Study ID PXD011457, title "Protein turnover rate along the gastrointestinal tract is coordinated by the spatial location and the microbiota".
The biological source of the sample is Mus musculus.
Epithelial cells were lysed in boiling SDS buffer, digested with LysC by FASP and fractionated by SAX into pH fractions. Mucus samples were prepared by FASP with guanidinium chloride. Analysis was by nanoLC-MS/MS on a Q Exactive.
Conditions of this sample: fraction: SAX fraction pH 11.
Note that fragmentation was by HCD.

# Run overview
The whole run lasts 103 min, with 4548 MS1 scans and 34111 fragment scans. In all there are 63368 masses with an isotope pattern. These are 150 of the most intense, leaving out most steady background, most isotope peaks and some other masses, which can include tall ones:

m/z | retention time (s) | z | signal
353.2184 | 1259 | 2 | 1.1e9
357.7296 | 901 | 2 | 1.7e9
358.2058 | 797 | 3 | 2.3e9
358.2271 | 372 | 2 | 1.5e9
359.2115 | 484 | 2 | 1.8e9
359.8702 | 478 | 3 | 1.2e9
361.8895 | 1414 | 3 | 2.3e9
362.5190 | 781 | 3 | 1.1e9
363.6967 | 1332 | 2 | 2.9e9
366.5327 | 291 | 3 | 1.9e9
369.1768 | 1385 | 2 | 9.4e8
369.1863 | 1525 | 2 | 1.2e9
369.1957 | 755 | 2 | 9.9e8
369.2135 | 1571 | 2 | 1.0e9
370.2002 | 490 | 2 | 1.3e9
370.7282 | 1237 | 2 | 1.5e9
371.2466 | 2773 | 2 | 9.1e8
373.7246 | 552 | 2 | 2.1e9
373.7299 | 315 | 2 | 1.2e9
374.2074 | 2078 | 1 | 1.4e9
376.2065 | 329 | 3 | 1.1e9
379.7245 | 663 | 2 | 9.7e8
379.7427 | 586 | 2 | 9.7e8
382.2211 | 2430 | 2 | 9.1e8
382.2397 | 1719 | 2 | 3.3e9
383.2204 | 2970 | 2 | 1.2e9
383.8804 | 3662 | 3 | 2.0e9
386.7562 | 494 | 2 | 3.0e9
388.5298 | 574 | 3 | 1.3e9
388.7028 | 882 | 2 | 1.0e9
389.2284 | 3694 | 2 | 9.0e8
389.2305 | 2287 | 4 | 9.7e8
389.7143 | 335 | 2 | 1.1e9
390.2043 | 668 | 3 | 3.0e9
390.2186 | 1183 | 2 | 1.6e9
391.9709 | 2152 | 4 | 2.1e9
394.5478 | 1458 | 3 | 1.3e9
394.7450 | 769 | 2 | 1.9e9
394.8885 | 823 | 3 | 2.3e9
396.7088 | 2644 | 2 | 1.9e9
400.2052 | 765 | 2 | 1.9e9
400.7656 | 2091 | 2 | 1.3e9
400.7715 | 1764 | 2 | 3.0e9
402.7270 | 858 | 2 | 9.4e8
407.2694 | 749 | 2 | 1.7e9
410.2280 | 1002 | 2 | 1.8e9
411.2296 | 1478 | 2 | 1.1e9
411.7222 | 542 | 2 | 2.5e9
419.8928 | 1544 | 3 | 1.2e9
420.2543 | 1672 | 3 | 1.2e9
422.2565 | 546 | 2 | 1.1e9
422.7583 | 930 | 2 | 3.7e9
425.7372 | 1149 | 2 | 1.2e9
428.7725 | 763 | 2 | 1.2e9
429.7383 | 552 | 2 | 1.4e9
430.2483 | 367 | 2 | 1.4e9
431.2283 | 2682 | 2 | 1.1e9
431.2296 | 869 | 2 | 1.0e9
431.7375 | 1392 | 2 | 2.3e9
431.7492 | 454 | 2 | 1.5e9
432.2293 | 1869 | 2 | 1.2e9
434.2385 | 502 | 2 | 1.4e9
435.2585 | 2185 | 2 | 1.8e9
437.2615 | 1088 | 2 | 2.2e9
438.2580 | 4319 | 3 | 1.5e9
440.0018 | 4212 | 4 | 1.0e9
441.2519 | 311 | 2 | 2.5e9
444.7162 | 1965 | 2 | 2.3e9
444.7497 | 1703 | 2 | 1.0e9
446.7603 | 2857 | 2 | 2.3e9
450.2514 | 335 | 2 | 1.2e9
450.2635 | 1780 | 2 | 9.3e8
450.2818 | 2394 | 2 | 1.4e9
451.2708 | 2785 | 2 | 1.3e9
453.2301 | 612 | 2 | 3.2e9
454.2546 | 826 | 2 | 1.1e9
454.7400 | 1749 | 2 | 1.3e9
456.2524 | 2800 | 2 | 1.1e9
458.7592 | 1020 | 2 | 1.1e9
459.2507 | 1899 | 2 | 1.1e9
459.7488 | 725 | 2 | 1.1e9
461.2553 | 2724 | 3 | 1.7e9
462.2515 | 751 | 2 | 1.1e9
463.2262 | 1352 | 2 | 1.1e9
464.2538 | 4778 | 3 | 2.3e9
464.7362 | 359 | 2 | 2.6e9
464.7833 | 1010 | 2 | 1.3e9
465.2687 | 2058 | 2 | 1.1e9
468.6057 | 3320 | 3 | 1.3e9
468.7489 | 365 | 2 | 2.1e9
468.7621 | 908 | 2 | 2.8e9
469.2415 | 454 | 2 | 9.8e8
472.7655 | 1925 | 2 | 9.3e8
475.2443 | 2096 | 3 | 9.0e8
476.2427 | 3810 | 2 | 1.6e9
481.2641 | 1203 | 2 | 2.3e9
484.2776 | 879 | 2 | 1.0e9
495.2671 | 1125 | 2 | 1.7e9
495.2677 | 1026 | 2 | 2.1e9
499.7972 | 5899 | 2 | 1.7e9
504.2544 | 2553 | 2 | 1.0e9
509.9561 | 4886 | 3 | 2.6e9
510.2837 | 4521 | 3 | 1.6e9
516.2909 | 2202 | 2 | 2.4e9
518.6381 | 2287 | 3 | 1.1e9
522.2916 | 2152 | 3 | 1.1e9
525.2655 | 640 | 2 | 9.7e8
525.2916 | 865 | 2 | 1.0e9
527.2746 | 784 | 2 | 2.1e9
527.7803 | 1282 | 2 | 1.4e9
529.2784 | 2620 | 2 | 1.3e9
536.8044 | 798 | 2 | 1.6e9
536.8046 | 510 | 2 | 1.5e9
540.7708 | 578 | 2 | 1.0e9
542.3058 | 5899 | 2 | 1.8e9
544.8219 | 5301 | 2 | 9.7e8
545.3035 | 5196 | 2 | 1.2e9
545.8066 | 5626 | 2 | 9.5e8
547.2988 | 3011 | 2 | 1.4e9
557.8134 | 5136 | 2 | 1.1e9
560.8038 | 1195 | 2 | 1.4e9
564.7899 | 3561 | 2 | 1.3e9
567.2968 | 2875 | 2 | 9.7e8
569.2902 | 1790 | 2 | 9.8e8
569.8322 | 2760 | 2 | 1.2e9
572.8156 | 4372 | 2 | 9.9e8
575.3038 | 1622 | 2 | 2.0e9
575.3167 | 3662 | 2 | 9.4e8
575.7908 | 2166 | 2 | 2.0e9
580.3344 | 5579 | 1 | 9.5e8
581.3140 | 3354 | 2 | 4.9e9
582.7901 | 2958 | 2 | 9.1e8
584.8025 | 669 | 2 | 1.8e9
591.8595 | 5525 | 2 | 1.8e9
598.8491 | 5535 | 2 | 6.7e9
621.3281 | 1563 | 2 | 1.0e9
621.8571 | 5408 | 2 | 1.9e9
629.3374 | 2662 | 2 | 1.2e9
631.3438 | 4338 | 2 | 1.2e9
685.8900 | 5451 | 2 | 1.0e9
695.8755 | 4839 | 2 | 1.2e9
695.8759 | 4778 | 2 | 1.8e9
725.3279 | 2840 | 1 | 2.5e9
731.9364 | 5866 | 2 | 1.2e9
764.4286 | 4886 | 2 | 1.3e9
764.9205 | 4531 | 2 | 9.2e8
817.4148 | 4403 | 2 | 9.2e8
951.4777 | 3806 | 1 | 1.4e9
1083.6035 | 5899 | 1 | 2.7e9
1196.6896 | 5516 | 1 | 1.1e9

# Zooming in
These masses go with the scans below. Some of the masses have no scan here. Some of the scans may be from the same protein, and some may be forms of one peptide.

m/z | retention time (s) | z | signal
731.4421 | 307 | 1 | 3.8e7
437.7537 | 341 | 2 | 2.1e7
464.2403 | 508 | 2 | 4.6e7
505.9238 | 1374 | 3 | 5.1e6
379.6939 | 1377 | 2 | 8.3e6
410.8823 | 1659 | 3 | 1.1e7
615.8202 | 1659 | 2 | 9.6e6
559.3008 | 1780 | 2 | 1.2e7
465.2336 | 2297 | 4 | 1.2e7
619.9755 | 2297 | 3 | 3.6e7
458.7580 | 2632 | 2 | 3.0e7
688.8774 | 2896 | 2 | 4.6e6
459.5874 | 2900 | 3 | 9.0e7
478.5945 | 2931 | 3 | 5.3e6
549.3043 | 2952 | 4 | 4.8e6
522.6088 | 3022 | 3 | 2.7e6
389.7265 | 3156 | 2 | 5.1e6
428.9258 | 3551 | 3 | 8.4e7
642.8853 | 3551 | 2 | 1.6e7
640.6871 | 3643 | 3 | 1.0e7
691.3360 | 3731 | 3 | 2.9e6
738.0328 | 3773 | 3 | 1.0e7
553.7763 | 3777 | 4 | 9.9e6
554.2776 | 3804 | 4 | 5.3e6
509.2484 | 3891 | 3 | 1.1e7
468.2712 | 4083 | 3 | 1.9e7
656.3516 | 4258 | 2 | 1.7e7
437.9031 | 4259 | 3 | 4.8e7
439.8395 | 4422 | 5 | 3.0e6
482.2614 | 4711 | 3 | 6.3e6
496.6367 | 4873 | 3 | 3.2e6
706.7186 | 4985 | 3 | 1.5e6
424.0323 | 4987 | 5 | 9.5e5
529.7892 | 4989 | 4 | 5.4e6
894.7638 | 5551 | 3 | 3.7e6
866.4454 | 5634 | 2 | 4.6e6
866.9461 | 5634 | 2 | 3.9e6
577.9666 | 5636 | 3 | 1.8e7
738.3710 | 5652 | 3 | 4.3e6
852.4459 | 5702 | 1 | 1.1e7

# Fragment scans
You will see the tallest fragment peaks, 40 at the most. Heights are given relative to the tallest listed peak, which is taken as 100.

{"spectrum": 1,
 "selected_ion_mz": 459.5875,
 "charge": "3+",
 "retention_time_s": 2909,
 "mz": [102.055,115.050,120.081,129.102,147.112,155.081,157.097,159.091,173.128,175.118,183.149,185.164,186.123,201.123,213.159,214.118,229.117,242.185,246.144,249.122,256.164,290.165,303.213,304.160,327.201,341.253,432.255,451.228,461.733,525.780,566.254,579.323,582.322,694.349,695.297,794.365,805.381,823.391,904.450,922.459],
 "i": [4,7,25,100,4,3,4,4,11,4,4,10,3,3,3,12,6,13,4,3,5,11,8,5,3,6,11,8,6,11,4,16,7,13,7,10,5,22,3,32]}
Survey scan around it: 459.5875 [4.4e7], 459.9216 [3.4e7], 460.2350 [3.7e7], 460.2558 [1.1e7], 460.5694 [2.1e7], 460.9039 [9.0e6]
Peaks accounted for:
y1 147.112
y2 303.213
y3 432.255
y4 579.323
y4^2+ 290.165
y5 694.349
y6 823.391
y7 922.459
y7^2+ 461.733
y8^2+ 525.780
y9^2+ 582.322
b2 115.050
b3 214.118
b4 327.201
y1-H2O 129.102
y6-H2O 805.381
y7-H2O 904.450
a3 186.123
int GV 157.097
int VL-CO 185.164
int VE-CO 201.123
int VL 213.159
int VE 229.117
int LK 242.185
int VLK 341.253
imm(E) 102.055
imm(F) 120.081
Candidates:
#1 GGVLKVEDFERK, probability 99%
Source protein: Ectonucleoside triphosphate diphosphohydrolase 5 (Entpd5, Q9WUZ9)

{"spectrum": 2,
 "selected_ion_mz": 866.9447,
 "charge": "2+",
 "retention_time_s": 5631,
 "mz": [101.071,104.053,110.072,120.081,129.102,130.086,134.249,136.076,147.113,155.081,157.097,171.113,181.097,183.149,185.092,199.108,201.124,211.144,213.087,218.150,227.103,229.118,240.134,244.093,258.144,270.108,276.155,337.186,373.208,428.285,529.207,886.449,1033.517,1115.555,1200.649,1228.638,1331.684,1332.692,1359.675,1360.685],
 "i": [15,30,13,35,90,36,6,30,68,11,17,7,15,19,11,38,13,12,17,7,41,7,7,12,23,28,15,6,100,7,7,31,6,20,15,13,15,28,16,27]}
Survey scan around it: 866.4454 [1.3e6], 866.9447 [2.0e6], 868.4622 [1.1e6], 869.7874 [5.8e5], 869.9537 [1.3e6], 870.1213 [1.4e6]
Peaks accounted for:
y1 147.113
y2 276.155
y3 373.208
b10 1115.555
b11 1228.638
b12 1359.675
y1-H2O 129.102
y1-NH3 130.086
y2-H2O 258.144
a11 1200.649
a12 1331.684
imm(Q) 101.071
imm(M) 104.053
imm(F) 120.081
a12 13C 1332.692
b12 13C 1360.685
Candidates:
#1 AQNNAERIFALMPEK with an M+1 precursor, probability 80%
Source protein: Small ribosomal subunit protein mS39 (Ptcd3, Q14C51), if the peptide is right

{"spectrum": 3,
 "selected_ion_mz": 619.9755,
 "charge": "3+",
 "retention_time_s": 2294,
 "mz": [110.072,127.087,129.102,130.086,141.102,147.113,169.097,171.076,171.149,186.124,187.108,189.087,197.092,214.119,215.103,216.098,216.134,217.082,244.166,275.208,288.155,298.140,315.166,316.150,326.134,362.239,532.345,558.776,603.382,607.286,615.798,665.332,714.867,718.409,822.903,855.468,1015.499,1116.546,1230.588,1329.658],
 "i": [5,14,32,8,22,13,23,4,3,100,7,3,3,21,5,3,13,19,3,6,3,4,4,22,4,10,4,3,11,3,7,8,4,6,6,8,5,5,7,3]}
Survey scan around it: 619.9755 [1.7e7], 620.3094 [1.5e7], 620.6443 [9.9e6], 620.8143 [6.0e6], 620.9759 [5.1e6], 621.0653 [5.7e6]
Peaks accounted for:
y1 147.113
y2 275.208
y3 362.239
y5 532.345
y6 603.382
y7 718.409
y8 855.468
y9 1015.499
y10 1116.546
y10^2+ 558.776
y11 1230.588
y11^2+ 615.798
y12 1329.658
y12^2+ 665.332
y13^2+ 714.867
y15^2+ 822.903
b2 214.119
b3 315.166
y1-H2O 129.102
y1-NH3 130.086
y11-NH3^2+ 607.286
b2-NH3 197.092
b3-NH3 298.140
a2 186.124
int DV-CO 187.108
int TD-CO 189.087
int DV 215.103
int NT 216.098
int SK 216.134
int TD 217.082
int VTD 316.150
imm(H) 110.072
Candidates:
#1 NVTDVVNTC(cam)HDAGISKK, probability 99%
Source protein: RNA-splicing ligase RtcB homolog (Rtcb, Q99LF4)

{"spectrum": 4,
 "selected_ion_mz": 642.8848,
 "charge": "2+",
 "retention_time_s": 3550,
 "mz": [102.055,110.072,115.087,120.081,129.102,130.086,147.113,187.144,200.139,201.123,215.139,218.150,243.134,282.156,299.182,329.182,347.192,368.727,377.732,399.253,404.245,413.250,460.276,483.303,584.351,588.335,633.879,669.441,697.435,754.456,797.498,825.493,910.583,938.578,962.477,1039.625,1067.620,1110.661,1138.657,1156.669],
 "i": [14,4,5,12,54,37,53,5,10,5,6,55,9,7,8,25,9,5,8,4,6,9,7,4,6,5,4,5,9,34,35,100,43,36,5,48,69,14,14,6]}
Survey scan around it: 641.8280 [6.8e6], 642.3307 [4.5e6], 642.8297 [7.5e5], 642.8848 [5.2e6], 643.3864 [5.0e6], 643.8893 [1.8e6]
Peaks accounted for:
y1 147.113
y2 218.150
y3 347.192
y4 460.276
y6 588.335
b3 299.182
b5 483.303
b6 584.351
b7 697.435
b8 754.456
b8^2+ 377.732
b9 825.493
b9^2+ 413.250
b10 938.578
b11 1067.620
b12 1138.657
y1-H2O 129.102
y1-NH3 130.086
y2-H2O 200.139
y2-NH3 201.123
y3-H2O 329.182
b3-NH3 282.156
b8-H2O^2+ 368.727
b9-H2O^2+ 404.245
a2 115.087
a7 669.441
a9 797.498
a10 910.583
a11 1039.625
a12 1110.661
p-H2O^2+ 633.879
int TL-CO 187.144
int TL 215.139
int LE 243.134
imm(E) 102.055
Candidates:
#1 AARLATLGALEAK, probability 99%
Source protein: Ectonucleoside triphosphate diphosphohydrolase 5 (Entpd5, Q9WUZ9)

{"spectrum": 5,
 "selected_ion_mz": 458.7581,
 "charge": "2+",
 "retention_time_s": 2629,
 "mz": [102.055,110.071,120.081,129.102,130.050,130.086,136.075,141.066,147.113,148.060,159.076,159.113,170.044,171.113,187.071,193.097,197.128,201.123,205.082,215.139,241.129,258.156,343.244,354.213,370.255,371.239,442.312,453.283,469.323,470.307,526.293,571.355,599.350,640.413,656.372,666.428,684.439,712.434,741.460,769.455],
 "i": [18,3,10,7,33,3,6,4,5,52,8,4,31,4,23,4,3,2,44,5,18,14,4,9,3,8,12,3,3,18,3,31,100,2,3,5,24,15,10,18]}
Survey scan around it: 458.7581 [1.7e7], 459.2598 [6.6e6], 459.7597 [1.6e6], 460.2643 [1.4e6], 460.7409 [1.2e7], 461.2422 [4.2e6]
Peaks accounted for:
y1 148.060
y2 205.082
b2 258.156
b3 371.239
b4 470.307
b5 599.350
b6 712.434
b7 769.455
y1-H2O 130.050
y2-H2O 187.071
b2-NH3 241.129
b3-NH3 354.213
b4-NH3 453.283
a3 343.244
a4 442.312
a5 571.355
a6 684.439
a7 741.460
int LG 171.113
imm(E) 102.055
Candidates:
#1 TRIVELGE, probability 99%
Source protein: Lysophosphatidic acid phosphatase type 6 (Acp6, Q8BP40)

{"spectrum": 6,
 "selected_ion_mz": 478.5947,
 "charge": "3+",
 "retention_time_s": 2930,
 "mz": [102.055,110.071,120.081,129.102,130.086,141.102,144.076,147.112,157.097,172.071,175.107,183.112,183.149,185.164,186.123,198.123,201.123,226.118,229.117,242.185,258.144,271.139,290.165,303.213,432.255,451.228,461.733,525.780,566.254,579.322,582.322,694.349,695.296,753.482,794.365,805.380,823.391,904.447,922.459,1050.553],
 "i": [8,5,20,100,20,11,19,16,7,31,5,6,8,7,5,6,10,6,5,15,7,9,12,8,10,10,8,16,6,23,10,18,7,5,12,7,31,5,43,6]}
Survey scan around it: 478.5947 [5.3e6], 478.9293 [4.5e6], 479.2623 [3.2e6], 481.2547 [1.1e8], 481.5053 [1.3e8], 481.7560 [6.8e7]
Against scan 1, the neutral mass is about 57.02 Da heavier. The peaks in common include that scan's y4, y4^2+, y5, y6, y7, y7^2+, y8^2+ and y9^2+. Moved by the same mass: scan 1's b2 to 172.071, b3 to 271.139.
Peaks accounted for:
y1 147.112
y2 303.213
y3 432.255
y4 579.322
y4^2+ 290.165
y5 694.349
y6 823.391
y7 922.459
y7^2+ 461.733
y8 1050.553
y8^2+ 525.780
y9^2+ 582.322
b2 172.071
b3 271.139
y1-H2O 129.102
y1-NH3 130.086
y6-H2O 805.380
y7-H2O 904.447
a2 144.076
int GV 157.097
int VE-CO 201.123
int VE 229.117
int LK 242.185
imm(E) 102.055
imm(F) 120.081
Candidates:
#1 (cam)-GGVLKVEDFERK, probability 75%
Source protein: Ectonucleoside triphosphate diphosphohydrolase 5 (Entpd5, Q9WUZ9), if the peptide is right

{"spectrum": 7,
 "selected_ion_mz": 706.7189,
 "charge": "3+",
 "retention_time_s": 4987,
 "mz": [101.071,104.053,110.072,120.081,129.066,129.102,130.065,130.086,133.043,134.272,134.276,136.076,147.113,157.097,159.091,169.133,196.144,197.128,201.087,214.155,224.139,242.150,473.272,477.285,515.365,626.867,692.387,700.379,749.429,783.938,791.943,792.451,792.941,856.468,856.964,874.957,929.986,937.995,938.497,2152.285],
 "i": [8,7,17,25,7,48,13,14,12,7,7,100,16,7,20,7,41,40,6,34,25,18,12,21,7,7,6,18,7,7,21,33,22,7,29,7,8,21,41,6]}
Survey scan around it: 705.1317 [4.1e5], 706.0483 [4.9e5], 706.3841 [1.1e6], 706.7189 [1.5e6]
Peaks accounted for:
y1 147.113
y4 515.365
y14^2+ 791.943
y15^2+ 856.468
y16^2+ 937.995
b2 242.150
y1-H2O 129.102
y1-NH3 130.086
b2-H2O 224.139
a1 101.071
a2 214.155
p-NH3^3+ 700.379
imm(M) 104.053
imm(H) 110.072
imm(Y) 136.076
y14^2+ 13C 792.451
y15^2+ 13C 856.964
y16^2+ 13C 938.497
Candidates:
#1 QLYESLMAAHVSRDRVIK with an M+2 precursor, probability 90%
Source protein: Protein MIX23 (Mix23, Q8R3Q6)

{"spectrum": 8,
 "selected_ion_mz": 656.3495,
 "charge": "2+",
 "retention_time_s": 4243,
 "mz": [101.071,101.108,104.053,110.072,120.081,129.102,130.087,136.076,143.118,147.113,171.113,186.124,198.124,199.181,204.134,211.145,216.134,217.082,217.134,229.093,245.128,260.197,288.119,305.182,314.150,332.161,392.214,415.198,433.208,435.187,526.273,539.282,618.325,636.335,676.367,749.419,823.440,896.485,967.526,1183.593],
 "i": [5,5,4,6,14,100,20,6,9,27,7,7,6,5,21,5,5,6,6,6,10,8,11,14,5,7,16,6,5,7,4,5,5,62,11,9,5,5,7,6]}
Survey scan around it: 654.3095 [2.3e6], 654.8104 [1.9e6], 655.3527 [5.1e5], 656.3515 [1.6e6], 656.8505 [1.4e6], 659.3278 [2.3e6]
Peaks accounted for:
y1 147.113
y2 204.134
y3 305.182
y4 392.214
y5 539.282
y6 636.335
y7 749.419
y8 896.485
y9 967.526
y11 1183.593
b2 216.134
b6 676.367
y1-H2O 129.102
y1-NH3 130.087
y2-H2O 186.124
y6-H2O 618.325
b2-H2O 198.124
a1 101.108
int LP 211.145
int SE 217.082
int PF-CO 217.134
int PF 245.128
int SEA 288.119
int PFS-H2O 314.150
int PFS 332.161
int PFST 433.208
int SEAF 435.187
imm(F) 120.081
Candidates:
#1 KSEAFLPFSTGK, probability 99%
Source protein: Cytochrome P450 (Cyp2b13, A6H6J2)

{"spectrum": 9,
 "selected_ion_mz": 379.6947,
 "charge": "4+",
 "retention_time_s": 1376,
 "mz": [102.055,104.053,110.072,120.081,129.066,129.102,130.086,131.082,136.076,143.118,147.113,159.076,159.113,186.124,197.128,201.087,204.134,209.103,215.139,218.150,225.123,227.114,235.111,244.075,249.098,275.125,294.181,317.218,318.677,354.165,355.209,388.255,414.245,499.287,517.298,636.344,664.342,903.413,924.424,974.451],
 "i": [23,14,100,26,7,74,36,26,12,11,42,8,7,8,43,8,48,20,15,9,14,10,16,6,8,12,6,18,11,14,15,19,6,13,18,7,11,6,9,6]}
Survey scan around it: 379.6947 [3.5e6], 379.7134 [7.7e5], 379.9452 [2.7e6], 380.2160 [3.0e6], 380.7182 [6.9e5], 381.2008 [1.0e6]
Peaks accounted for:
y1 147.113
y2 218.150
y3 355.209
y1-H2O 129.102
y1-NH3 130.086
a2 159.113
int SAVR 414.245
imm(E) 102.055
imm(M) 104.053
imm(H) 110.072
imm(Y) 136.076
Candidates:
#1 VSAVRSYMEHHAK with an M+1 precursor, probability 80%
Source protein: Xaa-Pro aminopeptidase 2 (Xpnpep2, B1AVD1), if the peptide is right

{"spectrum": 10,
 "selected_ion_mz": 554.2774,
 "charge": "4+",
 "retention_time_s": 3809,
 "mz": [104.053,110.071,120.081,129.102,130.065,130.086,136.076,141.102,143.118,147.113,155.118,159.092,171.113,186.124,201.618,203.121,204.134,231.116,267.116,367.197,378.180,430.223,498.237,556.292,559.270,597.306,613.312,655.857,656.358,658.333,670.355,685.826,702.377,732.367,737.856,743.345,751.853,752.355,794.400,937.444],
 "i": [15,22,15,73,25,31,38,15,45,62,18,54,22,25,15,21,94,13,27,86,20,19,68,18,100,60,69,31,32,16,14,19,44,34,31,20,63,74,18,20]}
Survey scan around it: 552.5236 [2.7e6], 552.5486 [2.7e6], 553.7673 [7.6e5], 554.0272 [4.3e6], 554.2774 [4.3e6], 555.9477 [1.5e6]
Peaks accounted for:
y1 147.113
y2 204.134
y3 367.197
y4 498.237
y5 597.306
b3 430.223
b4 559.270
b5 658.333
b13^2+ 751.853
y1-H2O 129.102
y1-NH3 130.086
y2-H2O 186.124
b12-H2O^2+ 685.826
b13-NH3^2+ 743.345
int VM-CO 203.121
int VM 231.116
imm(M) 104.053
imm(Y) 136.076
b13^2+ 13C 752.355
Candidates:
#1 RC(cam)IEVTSRDPSSNIVMYGK with an M+2 precursor, probability 98%
Source protein: EP1 (Lypd8l, Q6YI28)

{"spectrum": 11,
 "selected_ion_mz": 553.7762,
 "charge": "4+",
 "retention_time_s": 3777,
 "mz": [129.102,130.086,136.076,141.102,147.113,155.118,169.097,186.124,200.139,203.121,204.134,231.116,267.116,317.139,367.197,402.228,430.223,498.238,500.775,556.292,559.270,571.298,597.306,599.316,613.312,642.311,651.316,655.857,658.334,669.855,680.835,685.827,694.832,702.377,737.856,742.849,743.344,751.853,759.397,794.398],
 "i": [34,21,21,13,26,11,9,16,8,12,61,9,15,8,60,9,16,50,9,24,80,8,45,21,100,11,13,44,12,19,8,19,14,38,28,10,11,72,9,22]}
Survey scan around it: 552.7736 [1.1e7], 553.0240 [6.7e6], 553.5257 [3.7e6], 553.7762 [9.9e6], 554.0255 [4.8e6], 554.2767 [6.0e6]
Peaks accounted for:
y1 147.113
y2 204.134
y3 367.197
y4 498.238
y5 597.306
b2 317.139
b3 430.223
b4 559.270
b5 658.334
b11^2+ 651.316
b12^2+ 694.832
b13^2+ 751.853
y1-H2O 129.102
y1-NH3 130.086
y2-H2O 186.124
b11-H2O^2+ 642.311
b12-H2O^2+ 685.827
b13-H2O^2+ 742.849
b13-NH3^2+ 743.344
a3 402.228
int VM-CO 203.121
int VM 231.116
imm(Y) 136.076
Candidates:
#1 RC(cam)IEVTSRDPSSNIVMYGK, probability 99%
Source protein: EP1 (Lypd8l, Q6YI28)

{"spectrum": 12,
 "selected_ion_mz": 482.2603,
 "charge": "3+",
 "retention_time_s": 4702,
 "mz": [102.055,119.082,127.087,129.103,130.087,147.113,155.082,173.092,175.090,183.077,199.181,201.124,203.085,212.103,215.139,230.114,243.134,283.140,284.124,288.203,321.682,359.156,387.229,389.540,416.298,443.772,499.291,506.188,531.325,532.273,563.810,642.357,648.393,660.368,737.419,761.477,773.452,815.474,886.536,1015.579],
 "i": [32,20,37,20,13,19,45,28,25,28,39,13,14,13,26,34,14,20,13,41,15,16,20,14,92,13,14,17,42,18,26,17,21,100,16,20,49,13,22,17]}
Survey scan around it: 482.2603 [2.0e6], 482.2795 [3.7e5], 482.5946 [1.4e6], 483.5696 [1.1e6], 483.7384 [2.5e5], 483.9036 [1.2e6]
Peaks accounted for:
y1 147.113
y3 416.298
y4 531.325
y5 660.368
y6 773.452
y6^2+ 387.229
y7 886.536
y7^2+ 443.772
y8 1015.579
y1-H2O 129.103
y1-NH3 130.087
y5-H2O 642.357
y5-H2O^2+ 321.682
y8-H2O^2+ 499.291
y9-NH3^2+ 563.810
b2-H2O 183.077
b3-H2O 284.124
a1 102.055
a2 173.092
int TQ-H2O 212.103
int EL-CO 215.139
int TQ 230.114
int EL 243.134
int TQE 359.156
Candidates:
#1 EATQELIEDLRK, probability 99%
Source protein: Rab11 family-interacting protein 3 (Rab11fip3, Q8CHD8)

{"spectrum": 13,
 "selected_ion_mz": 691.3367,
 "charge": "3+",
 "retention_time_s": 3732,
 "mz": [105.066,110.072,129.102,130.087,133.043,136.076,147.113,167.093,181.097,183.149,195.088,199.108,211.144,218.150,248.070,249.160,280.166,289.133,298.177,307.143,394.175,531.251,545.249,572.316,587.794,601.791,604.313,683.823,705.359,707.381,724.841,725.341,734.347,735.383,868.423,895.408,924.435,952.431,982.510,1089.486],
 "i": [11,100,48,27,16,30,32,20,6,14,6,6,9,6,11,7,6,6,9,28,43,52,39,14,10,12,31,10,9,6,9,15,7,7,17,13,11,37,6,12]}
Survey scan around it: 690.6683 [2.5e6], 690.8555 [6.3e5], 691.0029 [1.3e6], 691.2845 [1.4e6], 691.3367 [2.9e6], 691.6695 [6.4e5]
Peaks accounted for:
y1 147.113
y2 307.143
y3 394.175
y5 604.313
y6 705.359
y7 868.423
b5 572.316
b6 735.383
b7 895.408
b8 952.431
b9 1089.486
b9^2+ 545.249
b10^2+ 601.791
y1-H2O 129.102
y1-NH3 130.087
y2-H2O 289.133
b12-H2O^2+ 724.841
a6 707.381
a8 924.435
int GH-CO 167.093
int TP-H2O 181.097
int PI-CO 183.149
int GH 195.088
int TP 199.108
int PI 211.144
int SC(cam) 248.070
int PIS-H2O 280.166
int PIS 298.177
imm(H) 110.072
imm(C(cam)) 133.043
imm(Y) 136.076
b12-H2O^2+ 13C 725.341
Candidates:
#1 TRSLNYC(cam)GHIYTPISC(cam)K with an M+2 precursor, probability 99%
Source protein: Ubiquitin carboxyl-terminal hydrolase 7 (Usp7, Q6A4J8)

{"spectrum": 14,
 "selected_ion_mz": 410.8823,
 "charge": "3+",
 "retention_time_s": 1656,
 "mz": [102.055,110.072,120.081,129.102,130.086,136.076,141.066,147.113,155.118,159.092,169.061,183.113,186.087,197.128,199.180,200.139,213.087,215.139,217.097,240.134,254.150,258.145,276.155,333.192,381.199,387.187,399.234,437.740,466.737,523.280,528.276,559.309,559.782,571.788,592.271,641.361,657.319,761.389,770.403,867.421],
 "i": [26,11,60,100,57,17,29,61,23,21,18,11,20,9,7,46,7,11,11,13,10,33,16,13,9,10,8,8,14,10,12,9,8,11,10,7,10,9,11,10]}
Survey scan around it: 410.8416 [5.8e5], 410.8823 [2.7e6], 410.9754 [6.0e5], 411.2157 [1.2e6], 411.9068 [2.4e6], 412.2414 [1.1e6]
Peaks accounted for:
y1 147.113
y2 276.155
y7^2+ 466.737
y8^2+ 523.280
b2 186.087
y1-H2O 129.102
y1-NH3 130.086
y2-H2O 258.145
y3-H2O 387.187
y9-NH3^2+ 571.788
b2-NH3 169.061
int IER 399.234
int ERLE 528.276
imm(E) 102.055
Candidates:
#1 ANIERLEEEK, probability 90%
Source protein: Rab11 family-interacting protein 3 (Rab11fip3, Q8CHD8)

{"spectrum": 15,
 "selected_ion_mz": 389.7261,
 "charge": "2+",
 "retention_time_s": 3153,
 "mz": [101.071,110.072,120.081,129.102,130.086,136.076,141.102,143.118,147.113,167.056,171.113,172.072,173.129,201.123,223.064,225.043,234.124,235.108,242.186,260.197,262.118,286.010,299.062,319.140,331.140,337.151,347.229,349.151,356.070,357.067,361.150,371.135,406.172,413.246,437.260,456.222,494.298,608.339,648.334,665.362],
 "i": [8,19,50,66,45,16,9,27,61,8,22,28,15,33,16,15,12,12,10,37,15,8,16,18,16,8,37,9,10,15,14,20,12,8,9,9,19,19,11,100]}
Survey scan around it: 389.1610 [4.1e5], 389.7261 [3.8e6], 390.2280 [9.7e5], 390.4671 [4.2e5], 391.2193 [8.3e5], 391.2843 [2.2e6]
Peaks accounted for:
y1 147.113
y2 260.197
y3 347.229
y4 494.298
y5 608.339
y6 665.362
b2 171.113
y1-H2O 129.102
y1-NH3 130.086
y2-H2O 242.186
y6-NH3 648.334
a2 143.118
int GN 172.072
int SL-CO 173.129
int SL 201.123
int NF-CO 234.124
int FS 235.108
int NF 262.118
int GNF 319.140
int NFS-H2O 331.140
int NFS 349.151
int GNFS 406.172
imm(F) 120.081
Candidates:
#1 LGNFSLK, probability 99%
Source protein: Terminal uridylyltransferase 7 (Tut7, Q5BLK4)

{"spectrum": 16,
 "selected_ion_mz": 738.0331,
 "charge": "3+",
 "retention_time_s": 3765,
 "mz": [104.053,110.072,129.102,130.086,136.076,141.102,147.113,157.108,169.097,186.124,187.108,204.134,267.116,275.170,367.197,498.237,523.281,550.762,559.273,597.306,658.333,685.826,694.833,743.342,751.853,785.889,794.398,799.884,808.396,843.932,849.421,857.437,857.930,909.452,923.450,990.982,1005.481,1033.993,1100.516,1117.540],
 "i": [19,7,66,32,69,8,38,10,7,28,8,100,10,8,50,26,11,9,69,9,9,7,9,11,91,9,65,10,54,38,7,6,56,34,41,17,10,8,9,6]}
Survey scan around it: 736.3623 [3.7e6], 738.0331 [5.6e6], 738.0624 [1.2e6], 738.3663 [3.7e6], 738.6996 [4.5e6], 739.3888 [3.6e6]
Same neutral mass as scan 11, in a different charge state and at about the same time. Shared peaks include that scan's b5, b12^2+, b13^2+, y1, y2, y3, y4 and y5.
Peaks accounted for:
y1 147.113
y2 204.134
y3 367.197
y4 498.237
y5 597.306
b5 658.333
b9 1117.540
b12^2+ 694.833
b13^2+ 751.853
b14^2+ 808.396
b15^2+ 857.930
b16^2+ 923.450
y1-H2O 129.102
y1-NH3 130.086
y2-H2O 186.124
y2-NH3 187.108
b9-NH3 1100.516
b9-NH3^2+ 550.762
b12-H2O^2+ 685.826
b13-NH3^2+ 743.342
b14-NH3^2+ 799.884
b15-NH3^2+ 849.421
imm(M) 104.053
imm(Y) 136.076
Candidates:
#1 RC(cam)IEVTSRDPSSNIVMYGK, probability 99%
Source protein: EP1 (Lypd8l, Q6YI28)

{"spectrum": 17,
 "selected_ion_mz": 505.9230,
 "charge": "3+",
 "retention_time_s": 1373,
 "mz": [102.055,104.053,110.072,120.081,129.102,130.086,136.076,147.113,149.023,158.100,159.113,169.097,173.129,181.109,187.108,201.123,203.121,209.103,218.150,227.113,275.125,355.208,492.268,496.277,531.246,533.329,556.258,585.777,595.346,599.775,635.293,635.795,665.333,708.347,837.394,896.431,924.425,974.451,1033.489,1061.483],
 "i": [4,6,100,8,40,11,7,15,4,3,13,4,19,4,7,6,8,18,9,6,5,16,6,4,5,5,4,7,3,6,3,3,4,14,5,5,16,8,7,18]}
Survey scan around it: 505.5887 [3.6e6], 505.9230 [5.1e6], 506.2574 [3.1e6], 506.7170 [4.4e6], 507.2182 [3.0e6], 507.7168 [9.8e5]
Peaks accounted for:
y1 147.113
y2 218.150
y3 355.208
y4 492.268
y12^2+ 708.347
b2 187.108
y1-H2O 129.102
y1-NH3 130.086
y2-NH3 201.123
b2-H2O 169.097
a2 159.113
int HA-CO 181.109
int HA 209.103
int HH 275.125
imm(E) 102.055
imm(M) 104.053
imm(H) 110.072
imm(Y) 136.076
Candidates:
#1 VSAVRSYMEHHAK with an M+1 precursor, probability 99%
Source protein: Xaa-Pro aminopeptidase 2 (Xpnpep2, B1AVD1)

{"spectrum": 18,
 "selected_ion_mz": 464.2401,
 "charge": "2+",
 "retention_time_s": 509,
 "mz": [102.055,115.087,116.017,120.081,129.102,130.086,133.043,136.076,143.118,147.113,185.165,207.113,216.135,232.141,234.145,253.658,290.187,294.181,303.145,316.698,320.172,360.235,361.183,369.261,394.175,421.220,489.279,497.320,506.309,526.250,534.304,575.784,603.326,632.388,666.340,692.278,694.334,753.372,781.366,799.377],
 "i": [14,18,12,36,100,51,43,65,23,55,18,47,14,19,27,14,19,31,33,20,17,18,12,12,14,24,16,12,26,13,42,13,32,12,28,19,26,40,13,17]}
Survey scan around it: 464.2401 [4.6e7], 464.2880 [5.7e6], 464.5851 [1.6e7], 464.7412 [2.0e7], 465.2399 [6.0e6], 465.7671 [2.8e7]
Peaks accounted for:
y1 147.113
y2 234.145
y3 394.175
b2 320.172
b3 421.220
b4 534.304
b5 694.334
b6 781.366
y1-H2O 129.102
y1-NH3 130.086
y2-H2O 216.135
b2-NH3 303.145
a4 506.309
a5 666.340
a6 753.372
imm(C(cam)) 133.043
imm(Y) 136.076
Candidates:
#1 YRTLC(cam)SK, probability 99%
Source protein: Lysophosphatidic acid phosphatase type 6 (Acp6, Q8BP40)
Probable co-eluting peptide: LVRQYNEEGRK (3+), giving y3 360.235, b3 369.261, y4 489.279, b4 497.320

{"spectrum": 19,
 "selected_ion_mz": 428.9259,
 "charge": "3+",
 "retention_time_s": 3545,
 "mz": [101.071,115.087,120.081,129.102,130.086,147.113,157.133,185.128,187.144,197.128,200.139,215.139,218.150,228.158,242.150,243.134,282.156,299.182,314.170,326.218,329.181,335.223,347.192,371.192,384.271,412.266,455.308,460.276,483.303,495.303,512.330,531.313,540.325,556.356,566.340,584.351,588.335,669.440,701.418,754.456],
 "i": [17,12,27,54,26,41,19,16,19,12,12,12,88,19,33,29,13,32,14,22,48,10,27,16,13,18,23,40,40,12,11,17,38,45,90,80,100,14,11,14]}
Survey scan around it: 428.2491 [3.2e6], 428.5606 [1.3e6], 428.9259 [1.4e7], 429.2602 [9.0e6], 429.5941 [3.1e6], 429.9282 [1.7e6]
Same neutral mass as scan 4, in a different charge state and at about the same time. Recurring here: that scan's b5, b6, b8, y1, y2, y3, y4 and y6.
Peaks accounted for:
y1 147.113
y2 218.150
y3 347.192
y4 460.276
y5 531.313
y6 588.335
y7 701.418
b3 299.182
b4 412.266
b5 483.303
b6 584.351
b8 754.456
y1-H2O 129.102
y1-NH3 130.086
y2-H2O 200.139
y3-H2O 329.181
b3-NH3 282.156
b6-H2O 566.340
a2 115.087
a4 384.271
a5 455.308
a6 556.356
int LA-CO 157.133
int LA 185.128
int TL-CO 187.144
int TL-H2O 197.128
int TL 215.139
int LGA 242.150
int LE 243.134
int ALE 314.170
int GALE 371.192
Candidates:
#1 AARLATLGALEAK, probability 99%
Source protein: Ectonucleoside triphosphate diphosphohydrolase 5 (Entpd5, Q9WUZ9)

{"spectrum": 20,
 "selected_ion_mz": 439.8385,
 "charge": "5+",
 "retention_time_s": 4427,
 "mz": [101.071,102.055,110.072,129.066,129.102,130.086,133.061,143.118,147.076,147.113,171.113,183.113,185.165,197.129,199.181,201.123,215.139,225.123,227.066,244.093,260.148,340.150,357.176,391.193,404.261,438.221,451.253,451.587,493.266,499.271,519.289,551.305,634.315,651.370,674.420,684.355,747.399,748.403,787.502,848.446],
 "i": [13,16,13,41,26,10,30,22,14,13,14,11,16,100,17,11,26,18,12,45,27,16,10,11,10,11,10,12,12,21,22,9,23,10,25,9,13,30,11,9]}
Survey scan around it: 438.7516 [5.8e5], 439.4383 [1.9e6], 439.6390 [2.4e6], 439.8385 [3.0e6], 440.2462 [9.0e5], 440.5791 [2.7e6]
Peaks accounted for:
y1 147.113
y3 404.261
y4 519.289
y4^2+ 260.148
y5 634.315
y6 747.399
y7 848.446
y11^3+ 451.253
y13^2+ 748.403
y13^3+ 499.271
y1-H2O 129.102
y1-NH3 130.086
b2-H2O 225.123
b3-H2O 340.150
a1 102.055
a2 215.139
int IDQ 357.176
int GSHR 438.221
imm(Q) 101.071
imm(H) 110.072
y11^3+ 13C 451.587
Candidates:
#1 EIDQVIGSHRLPTLDDRTK with an M+2 precursor, probability 90%
Source protein: Cytochrome P450 (Cyp2b13, A6H6J2) (or a close relative)

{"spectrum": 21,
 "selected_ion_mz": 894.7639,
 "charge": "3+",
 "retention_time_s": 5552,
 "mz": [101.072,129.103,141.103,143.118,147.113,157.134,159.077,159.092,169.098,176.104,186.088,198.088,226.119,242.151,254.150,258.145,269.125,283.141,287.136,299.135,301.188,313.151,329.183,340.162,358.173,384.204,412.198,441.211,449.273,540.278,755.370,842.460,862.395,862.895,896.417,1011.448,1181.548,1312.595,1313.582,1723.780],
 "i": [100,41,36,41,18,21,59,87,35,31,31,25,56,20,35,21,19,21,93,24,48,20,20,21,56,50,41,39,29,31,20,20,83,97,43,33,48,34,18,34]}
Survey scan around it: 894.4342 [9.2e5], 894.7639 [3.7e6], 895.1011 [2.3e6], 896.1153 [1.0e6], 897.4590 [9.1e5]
Peaks accounted for: none made
Candidates: none found

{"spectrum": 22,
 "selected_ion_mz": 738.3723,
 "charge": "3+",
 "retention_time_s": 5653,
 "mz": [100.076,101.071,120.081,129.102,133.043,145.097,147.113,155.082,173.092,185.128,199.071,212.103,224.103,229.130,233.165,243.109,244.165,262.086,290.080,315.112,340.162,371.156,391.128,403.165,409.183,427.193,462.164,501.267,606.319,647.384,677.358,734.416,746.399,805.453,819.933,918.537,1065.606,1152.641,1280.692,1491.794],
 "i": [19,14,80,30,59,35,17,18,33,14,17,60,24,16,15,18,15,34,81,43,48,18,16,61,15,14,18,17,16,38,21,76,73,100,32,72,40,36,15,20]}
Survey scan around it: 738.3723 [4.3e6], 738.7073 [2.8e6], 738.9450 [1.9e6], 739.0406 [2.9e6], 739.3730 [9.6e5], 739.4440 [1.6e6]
Peaks accounted for:
y1 147.113
y6 647.384
y7 734.416
y8 805.453
y9 918.537
y10 1065.606
y11 1152.641
y12 1280.692
y14 1491.794
y14^2+ 746.399
y15^2+ 819.933
b2 173.092
b4 462.164
y1-H2O 129.102
b2-H2O 155.082
b3-H2O 315.112
a2 145.097
int LA 185.128
int PN 212.103
int NQ 243.109
int TC(cam) 262.086
int C(cam)E 290.080
int PNQ 340.162
int TC(cam)E 391.128
int C(cam)EL 403.165
int PNQS 427.193
imm(Q) 101.071
imm(F) 120.081
imm(C(cam)) 133.043
Candidates:
#1 ATC(cam)ELFPNQSFLASGSSIRK, probability 99%
Source protein: Septin-10 (Septin10, Q8C650)

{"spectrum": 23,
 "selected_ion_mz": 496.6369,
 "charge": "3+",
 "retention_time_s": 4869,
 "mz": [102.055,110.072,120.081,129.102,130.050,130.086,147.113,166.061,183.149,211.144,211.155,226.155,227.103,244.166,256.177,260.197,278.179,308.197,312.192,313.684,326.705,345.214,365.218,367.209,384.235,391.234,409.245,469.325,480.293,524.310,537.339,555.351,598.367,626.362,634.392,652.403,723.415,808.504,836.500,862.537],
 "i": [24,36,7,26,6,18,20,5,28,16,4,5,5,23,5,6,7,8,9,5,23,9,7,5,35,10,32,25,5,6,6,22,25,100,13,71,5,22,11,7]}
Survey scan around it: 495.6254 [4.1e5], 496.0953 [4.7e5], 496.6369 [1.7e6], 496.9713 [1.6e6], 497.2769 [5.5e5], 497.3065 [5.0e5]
Peaks accounted for:
y1 147.113
y2 244.166
y3 345.214
y5 555.351
y5^2+ 278.179
y6 652.403
y6^2+ 326.705
y8 862.537
b2 256.177
b3 384.235
b5 626.362
b5^2+ 313.684
b6 723.415
b7 836.500
y1-H2O 129.102
y1-NH3 130.086
y2-H2O 226.155
y5-H2O 537.339
y6-H2O 634.392
b3-NH3 367.209
b4-NH3 480.293
a5 598.367
a7 808.504
int PL-CO 183.149
int PL 211.144
int EP 227.103
int PLP 308.197
int PLT 312.192
int PPLT 409.245
imm(E) 102.055
Candidates:
#1 RVQLEPLPPLTPK, probability 99%
Source protein: Terminal uridylyltransferase 7 (Tut7, Q5BLK4)

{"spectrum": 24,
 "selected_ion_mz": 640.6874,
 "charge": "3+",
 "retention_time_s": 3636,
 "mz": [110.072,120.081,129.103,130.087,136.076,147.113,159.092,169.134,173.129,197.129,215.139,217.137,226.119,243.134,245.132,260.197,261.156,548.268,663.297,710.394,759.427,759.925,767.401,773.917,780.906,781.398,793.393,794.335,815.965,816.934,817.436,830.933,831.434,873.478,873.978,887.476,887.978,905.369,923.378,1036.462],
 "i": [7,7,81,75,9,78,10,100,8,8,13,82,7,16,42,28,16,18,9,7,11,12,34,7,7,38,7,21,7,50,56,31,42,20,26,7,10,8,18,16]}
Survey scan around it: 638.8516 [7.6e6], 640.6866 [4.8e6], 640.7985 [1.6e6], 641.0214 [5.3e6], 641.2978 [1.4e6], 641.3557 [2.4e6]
Peaks accounted for:
y1 147.113
y2 260.197
b7 793.393
b13^2+ 781.398
b14^2+ 830.933
b15^2+ 887.476
y1-H2O 129.103
y1-NH3 130.087
imm(H) 110.072
imm(W) 159.092
b14^2+ 13C 831.434
b15^2+ 13C 887.978
Candidates:
#1 DSIPRSHWERTPVVLK, probability 90%
Source protein: Ectonucleoside triphosphate diphosphohydrolase 5 (Entpd5, Q9WUZ9)

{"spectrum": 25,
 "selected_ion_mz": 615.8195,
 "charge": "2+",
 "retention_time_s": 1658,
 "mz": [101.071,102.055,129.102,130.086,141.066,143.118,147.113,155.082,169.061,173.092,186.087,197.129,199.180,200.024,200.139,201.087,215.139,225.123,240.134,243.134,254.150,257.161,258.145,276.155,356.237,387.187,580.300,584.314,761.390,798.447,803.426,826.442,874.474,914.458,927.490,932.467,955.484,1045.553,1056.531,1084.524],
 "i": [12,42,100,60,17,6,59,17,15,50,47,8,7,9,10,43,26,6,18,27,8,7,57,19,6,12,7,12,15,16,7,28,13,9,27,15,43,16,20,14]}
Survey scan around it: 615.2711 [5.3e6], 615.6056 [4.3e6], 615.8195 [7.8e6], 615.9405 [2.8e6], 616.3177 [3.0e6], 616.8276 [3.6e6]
Same neutral mass as scan 14, in a different charge state and at about the same time. The peaks in common include scan 14's b2, y1 and y2.
Peaks accounted for:
y1 147.113
y2 276.155
y6 803.426
y7 932.467
y8 1045.553
y9^2+ 580.300
b2 186.087
b5 584.314
b7 826.442
b8 955.484
b9 1084.524
y1-H2O 129.102
y1-NH3 130.086
y2-H2O 258.145
y3-H2O 387.187
y7-H2O 914.458
b2-NH3 169.061
a7 798.447
a8 927.490
a9 1056.531
int IE-CO 215.139
int IE-H2O 225.123
int IE 243.134
imm(E) 102.055
Candidates:
#1 ANIERLEEEK, probability 99%
Source protein: Rab11 family-interacting protein 3 (Rab11fip3, Q8CHD8)

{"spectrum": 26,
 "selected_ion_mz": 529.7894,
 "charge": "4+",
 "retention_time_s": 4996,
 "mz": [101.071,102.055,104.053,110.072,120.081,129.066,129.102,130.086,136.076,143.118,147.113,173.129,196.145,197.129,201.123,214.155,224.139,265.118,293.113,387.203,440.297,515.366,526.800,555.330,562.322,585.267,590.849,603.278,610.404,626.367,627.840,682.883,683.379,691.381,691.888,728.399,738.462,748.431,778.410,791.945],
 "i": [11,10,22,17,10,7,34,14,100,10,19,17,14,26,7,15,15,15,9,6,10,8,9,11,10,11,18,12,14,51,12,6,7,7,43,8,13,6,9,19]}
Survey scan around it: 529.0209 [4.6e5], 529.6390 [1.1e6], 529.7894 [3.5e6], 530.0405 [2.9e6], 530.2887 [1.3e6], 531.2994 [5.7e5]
Peaks accounted for:
y1 147.113
y4 515.366
y9^2+ 555.330
y10^2+ 590.849
y11^2+ 626.367
y12^2+ 691.888
y13^2+ 748.431
y14^2+ 791.945
y1-H2O 129.102
y1-NH3 130.086
y12-H2O^2+ 682.883
y12-NH3^2+ 683.379
b2-H2O 224.139
b3-H2O 387.203
b5-H2O 603.278
a1 101.071
a2 214.155
int SL-CO 173.129
int SL 201.123
int YE-CO 265.118
int YE 293.113
imm(E) 102.055
imm(M) 104.053
imm(H) 110.072
imm(Y) 136.076
Candidates:
#1 QLYESLMAAHVSRDRVIK, probability 90%
Source protein: Protein MIX23 (Mix23, Q8R3Q6)

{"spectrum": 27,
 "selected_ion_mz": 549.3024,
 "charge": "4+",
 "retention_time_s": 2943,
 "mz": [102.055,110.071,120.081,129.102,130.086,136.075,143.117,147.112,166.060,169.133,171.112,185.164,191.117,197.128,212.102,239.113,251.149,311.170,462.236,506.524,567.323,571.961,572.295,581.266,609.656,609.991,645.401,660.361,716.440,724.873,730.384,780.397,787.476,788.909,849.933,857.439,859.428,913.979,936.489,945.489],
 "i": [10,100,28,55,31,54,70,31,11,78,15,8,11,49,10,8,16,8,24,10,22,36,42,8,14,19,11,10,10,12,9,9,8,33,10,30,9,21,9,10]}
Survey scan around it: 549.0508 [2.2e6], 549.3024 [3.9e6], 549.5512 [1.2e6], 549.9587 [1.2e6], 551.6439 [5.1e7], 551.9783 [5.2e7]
Peaks accounted for:
y1 147.112
y11^2+ 660.361
y12^2+ 724.873
y13^2+ 788.909
y14^2+ 857.439
y14^3+ 571.961
y15^2+ 913.979
y15^3+ 609.656
y17^4+ 506.524
b2 171.112
y1-H2O 129.102
y1-NH3 130.086
y13-NH3^2+ 780.397
b13-H2O^2+ 730.384
a2 143.117
int VP-CO 169.133
int VP 197.128
int IH 251.149
imm(E) 102.055
imm(H) 110.071
imm(Y) 136.075
y14^3+ 13C 572.295
y15^3+ 13C 609.991
Candidates:
#1 AVPVIHQEGNRLYREGQVK with an M+1 precursor, probability 90%
Source protein: AH receptor-interacting protein (Aip, O08915)

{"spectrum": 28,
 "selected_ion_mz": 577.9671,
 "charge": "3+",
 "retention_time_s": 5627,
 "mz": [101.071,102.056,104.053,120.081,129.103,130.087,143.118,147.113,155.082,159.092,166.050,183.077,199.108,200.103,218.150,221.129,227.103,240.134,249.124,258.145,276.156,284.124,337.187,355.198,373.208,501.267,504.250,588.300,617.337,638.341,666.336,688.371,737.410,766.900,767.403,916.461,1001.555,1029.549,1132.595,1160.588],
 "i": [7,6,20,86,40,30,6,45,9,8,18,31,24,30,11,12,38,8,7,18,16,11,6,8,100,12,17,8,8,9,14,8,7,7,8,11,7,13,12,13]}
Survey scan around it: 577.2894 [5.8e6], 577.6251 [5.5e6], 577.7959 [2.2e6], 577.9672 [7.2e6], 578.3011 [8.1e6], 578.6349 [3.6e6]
Peaks accounted for:
y1 147.113
y2 276.156
y3 373.208
y4 504.250
y5 617.337
y6 688.371
y13^2+ 766.900
b2 200.103
y1-H2O 129.103
y1-NH3 130.087
y2-H2O 258.145
y3-H2O 355.198
b2-NH3 183.077
int PE-CO 199.108
int PE 227.103
imm(Q) 101.071
imm(E) 102.056
imm(M) 104.053
imm(F) 120.081
y13^2+ 13C 767.403
Candidates:
#1 AQNNAERIFALMPEK, probability 99%
Source protein: Small ribosomal subunit protein mS39 (Ptcd3, Q14C51)

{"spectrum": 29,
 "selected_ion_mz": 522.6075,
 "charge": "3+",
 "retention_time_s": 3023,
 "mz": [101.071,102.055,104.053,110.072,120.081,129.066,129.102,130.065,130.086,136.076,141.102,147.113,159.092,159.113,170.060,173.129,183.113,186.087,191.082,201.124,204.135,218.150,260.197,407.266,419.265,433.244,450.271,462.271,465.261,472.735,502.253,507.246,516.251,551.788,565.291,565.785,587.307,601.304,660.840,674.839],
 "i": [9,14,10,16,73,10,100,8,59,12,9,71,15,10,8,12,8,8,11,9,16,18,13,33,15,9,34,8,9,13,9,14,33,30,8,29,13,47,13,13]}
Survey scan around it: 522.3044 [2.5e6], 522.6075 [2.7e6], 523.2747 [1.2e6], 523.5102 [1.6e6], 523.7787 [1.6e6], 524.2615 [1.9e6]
Peaks accounted for:
y1 147.113
y2 218.150
y3^2+ 183.113
b7^2+ 472.735
b8^2+ 516.251
b9^2+ 565.785
b10^2+ 601.304
b11^2+ 674.839
y1-H2O 129.102
y1-NH3 130.086
y2-NH3 201.124
b8-H2O^2+ 507.246
imm(E) 102.055
imm(M) 104.053
imm(F) 120.081
Candidates:
#1 RRMLEEESVAFAK, probability 99%
Source protein: Septin-10 (Septin10, Q8C650)

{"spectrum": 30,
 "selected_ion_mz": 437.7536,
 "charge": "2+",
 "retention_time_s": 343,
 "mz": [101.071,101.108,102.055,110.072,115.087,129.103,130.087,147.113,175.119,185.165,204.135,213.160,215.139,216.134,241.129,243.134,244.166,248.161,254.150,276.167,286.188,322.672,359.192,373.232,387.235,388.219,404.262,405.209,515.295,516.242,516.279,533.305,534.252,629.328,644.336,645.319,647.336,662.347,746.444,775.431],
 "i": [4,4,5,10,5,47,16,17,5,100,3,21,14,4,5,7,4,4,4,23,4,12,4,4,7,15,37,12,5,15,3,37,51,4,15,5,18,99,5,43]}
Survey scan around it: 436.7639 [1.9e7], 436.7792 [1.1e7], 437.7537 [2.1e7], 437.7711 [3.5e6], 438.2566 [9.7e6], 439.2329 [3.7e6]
Peaks accounted for:
y1 147.113
y3 404.262
y4 533.305
y5 662.347
y6 775.431
y6^2+ 388.219
b2 213.160
y1-H2O 129.103
y1-NH3 130.087
y2-NH3 286.188
y3-NH3 387.235
y4-H2O 515.295
y4-NH3 516.279
y5-H2O 644.336
y5-NH3 645.319
y5-H2O^2+ 322.672
a2 185.165
int LE-CO 215.139
int LE 243.134
int EETR 516.242
imm(K) 101.108
imm(E) 102.055
Candidates:
#1 VLEETRK, probability 99%
Source protein: Rab11 family-interacting protein 3 (Rab11fip3, Q8CHD8) (or a close relative)

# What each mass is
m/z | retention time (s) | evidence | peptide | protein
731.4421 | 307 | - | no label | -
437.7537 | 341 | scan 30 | VLEETRK | Rab11fip3 (or a close relative)
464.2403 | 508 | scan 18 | YRTLC(cam)SK | Acp6
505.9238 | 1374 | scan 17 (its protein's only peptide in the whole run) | VSAVRSYMEHHAK with an M+1 precursor | Xpnpep2 (rests on one peptide)
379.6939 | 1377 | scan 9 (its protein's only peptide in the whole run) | VSAVRSYMEHHAK with an M+1 precursor (uncertain) | Xpnpep2, if the peptide is right (rests on one peptide)
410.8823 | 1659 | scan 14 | ANIERLEEEK | Rab11fip3
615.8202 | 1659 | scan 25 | ANIERLEEEK | Rab11fip3
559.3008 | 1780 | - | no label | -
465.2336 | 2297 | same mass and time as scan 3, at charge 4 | NVTDVVNTC(cam)HDAGISKK | Rtcb
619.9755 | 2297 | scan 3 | NVTDVVNTC(cam)HDAGISKK | Rtcb
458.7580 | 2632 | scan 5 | TRIVELGE | Acp6
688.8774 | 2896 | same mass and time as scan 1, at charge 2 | GGVLKVEDFERK | Entpd5
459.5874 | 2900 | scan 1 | GGVLKVEDFERK | Entpd5
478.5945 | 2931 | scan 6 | (cam)-GGVLKVEDFERK (uncertain) | Entpd5, if the peptide is right
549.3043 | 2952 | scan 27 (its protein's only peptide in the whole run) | AVPVIHQEGNRLYREGQVK with an M+1 precursor | Aip (rests on one peptide)
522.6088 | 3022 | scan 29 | RRMLEEESVAFAK | Septin10
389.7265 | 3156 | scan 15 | LGNFSLK | Tut7
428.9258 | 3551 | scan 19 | AARLATLGALEAK | Entpd5
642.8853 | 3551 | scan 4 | AARLATLGALEAK | Entpd5
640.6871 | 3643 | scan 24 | DSIPRSHWERTPVVLK | Entpd5
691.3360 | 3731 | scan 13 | TRSLNYC(cam)GHIYTPISC(cam)K with an M+2 precursor | Usp7
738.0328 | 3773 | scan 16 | RC(cam)IEVTSRDPSSNIVMYGK | Lypd8l
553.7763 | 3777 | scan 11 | RC(cam)IEVTSRDPSSNIVMYGK | Lypd8l
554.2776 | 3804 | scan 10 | RC(cam)IEVTSRDPSSNIVMYGK with an M+2 precursor | Lypd8l
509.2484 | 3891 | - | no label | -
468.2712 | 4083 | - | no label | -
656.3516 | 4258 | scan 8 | KSEAFLPFSTGK | Cyp2b13
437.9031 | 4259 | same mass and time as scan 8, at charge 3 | KSEAFLPFSTGK | Cyp2b13
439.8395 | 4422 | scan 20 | EIDQVIGSHRLPTLDDRTK with an M+2 precursor | Cyp2b13 (or a close relative)
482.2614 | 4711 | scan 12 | EATQELIEDLRK | Rab11fip3
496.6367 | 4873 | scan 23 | RVQLEPLPPLTPK | Tut7
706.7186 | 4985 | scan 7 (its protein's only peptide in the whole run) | QLYESLMAAHVSRDRVIK with an M+2 precursor | Mix23 (rests on one peptide)
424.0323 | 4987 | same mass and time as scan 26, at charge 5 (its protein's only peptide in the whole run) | QLYESLMAAHVSRDRVIK | Mix23 (rests on one peptide)
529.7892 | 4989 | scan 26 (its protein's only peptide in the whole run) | QLYESLMAAHVSRDRVIK | Mix23 (rests on one peptide)
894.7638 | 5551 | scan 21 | no label | -
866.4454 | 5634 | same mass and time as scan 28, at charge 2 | AQNNAERIFALMPEK | Ptcd3
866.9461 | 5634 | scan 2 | AQNNAERIFALMPEK with an M+1 precursor (uncertain) | Ptcd3, if the peptide is right
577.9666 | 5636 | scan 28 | AQNNAERIFALMPEK | Ptcd3
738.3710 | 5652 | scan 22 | ATC(cam)ELFPNQSFLASGSSIRK | Septin10
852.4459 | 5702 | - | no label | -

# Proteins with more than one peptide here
- Scans 1, 4, 19 and 24: 3 peptides of Ectonucleoside triphosphate diphosphohydrolase 5 (Entpd5, Q9WUZ9). These scans cover residues 112-127, 248-260 and 346-357 of its 427 residues. Scan 6 may belong here too.
- Scans 5 and 18: 2 peptides of Lysophosphatidic acid phosphatase type 6 (Acp6, Q8BP40). These scans cover residues 404-418 of its 418 residues.
- Scans 8 and 20: 2 peptides of Cytochrome P450 (Cyp2b13, A6H6J2). These scans cover residues 327-345 and 422-433 of its 491 residues. 1 of the peptides could also come from a close relative.
- Scans 12, 14, 25 and 30: 3 peptides of Rab11 family-interacting protein 3 (Rab11fip3, Q8CHD8). These scans cover residues 810-816, 858-867 and 907-918 of its 1047 residues. 1 of the peptides could also come from a close relative.
- Scans 15 and 23: 2 peptides of Terminal uridylyltransferase 7 (Tut7, Q5BLK4). These scans cover residues 494-500 and 980-992 of its 1491 residues.
- Scans 22 and 29: 2 peptides of Septin-10 (Septin10, Q8C650). These scans cover residues 383-395 and 398-417 of its 452 residues.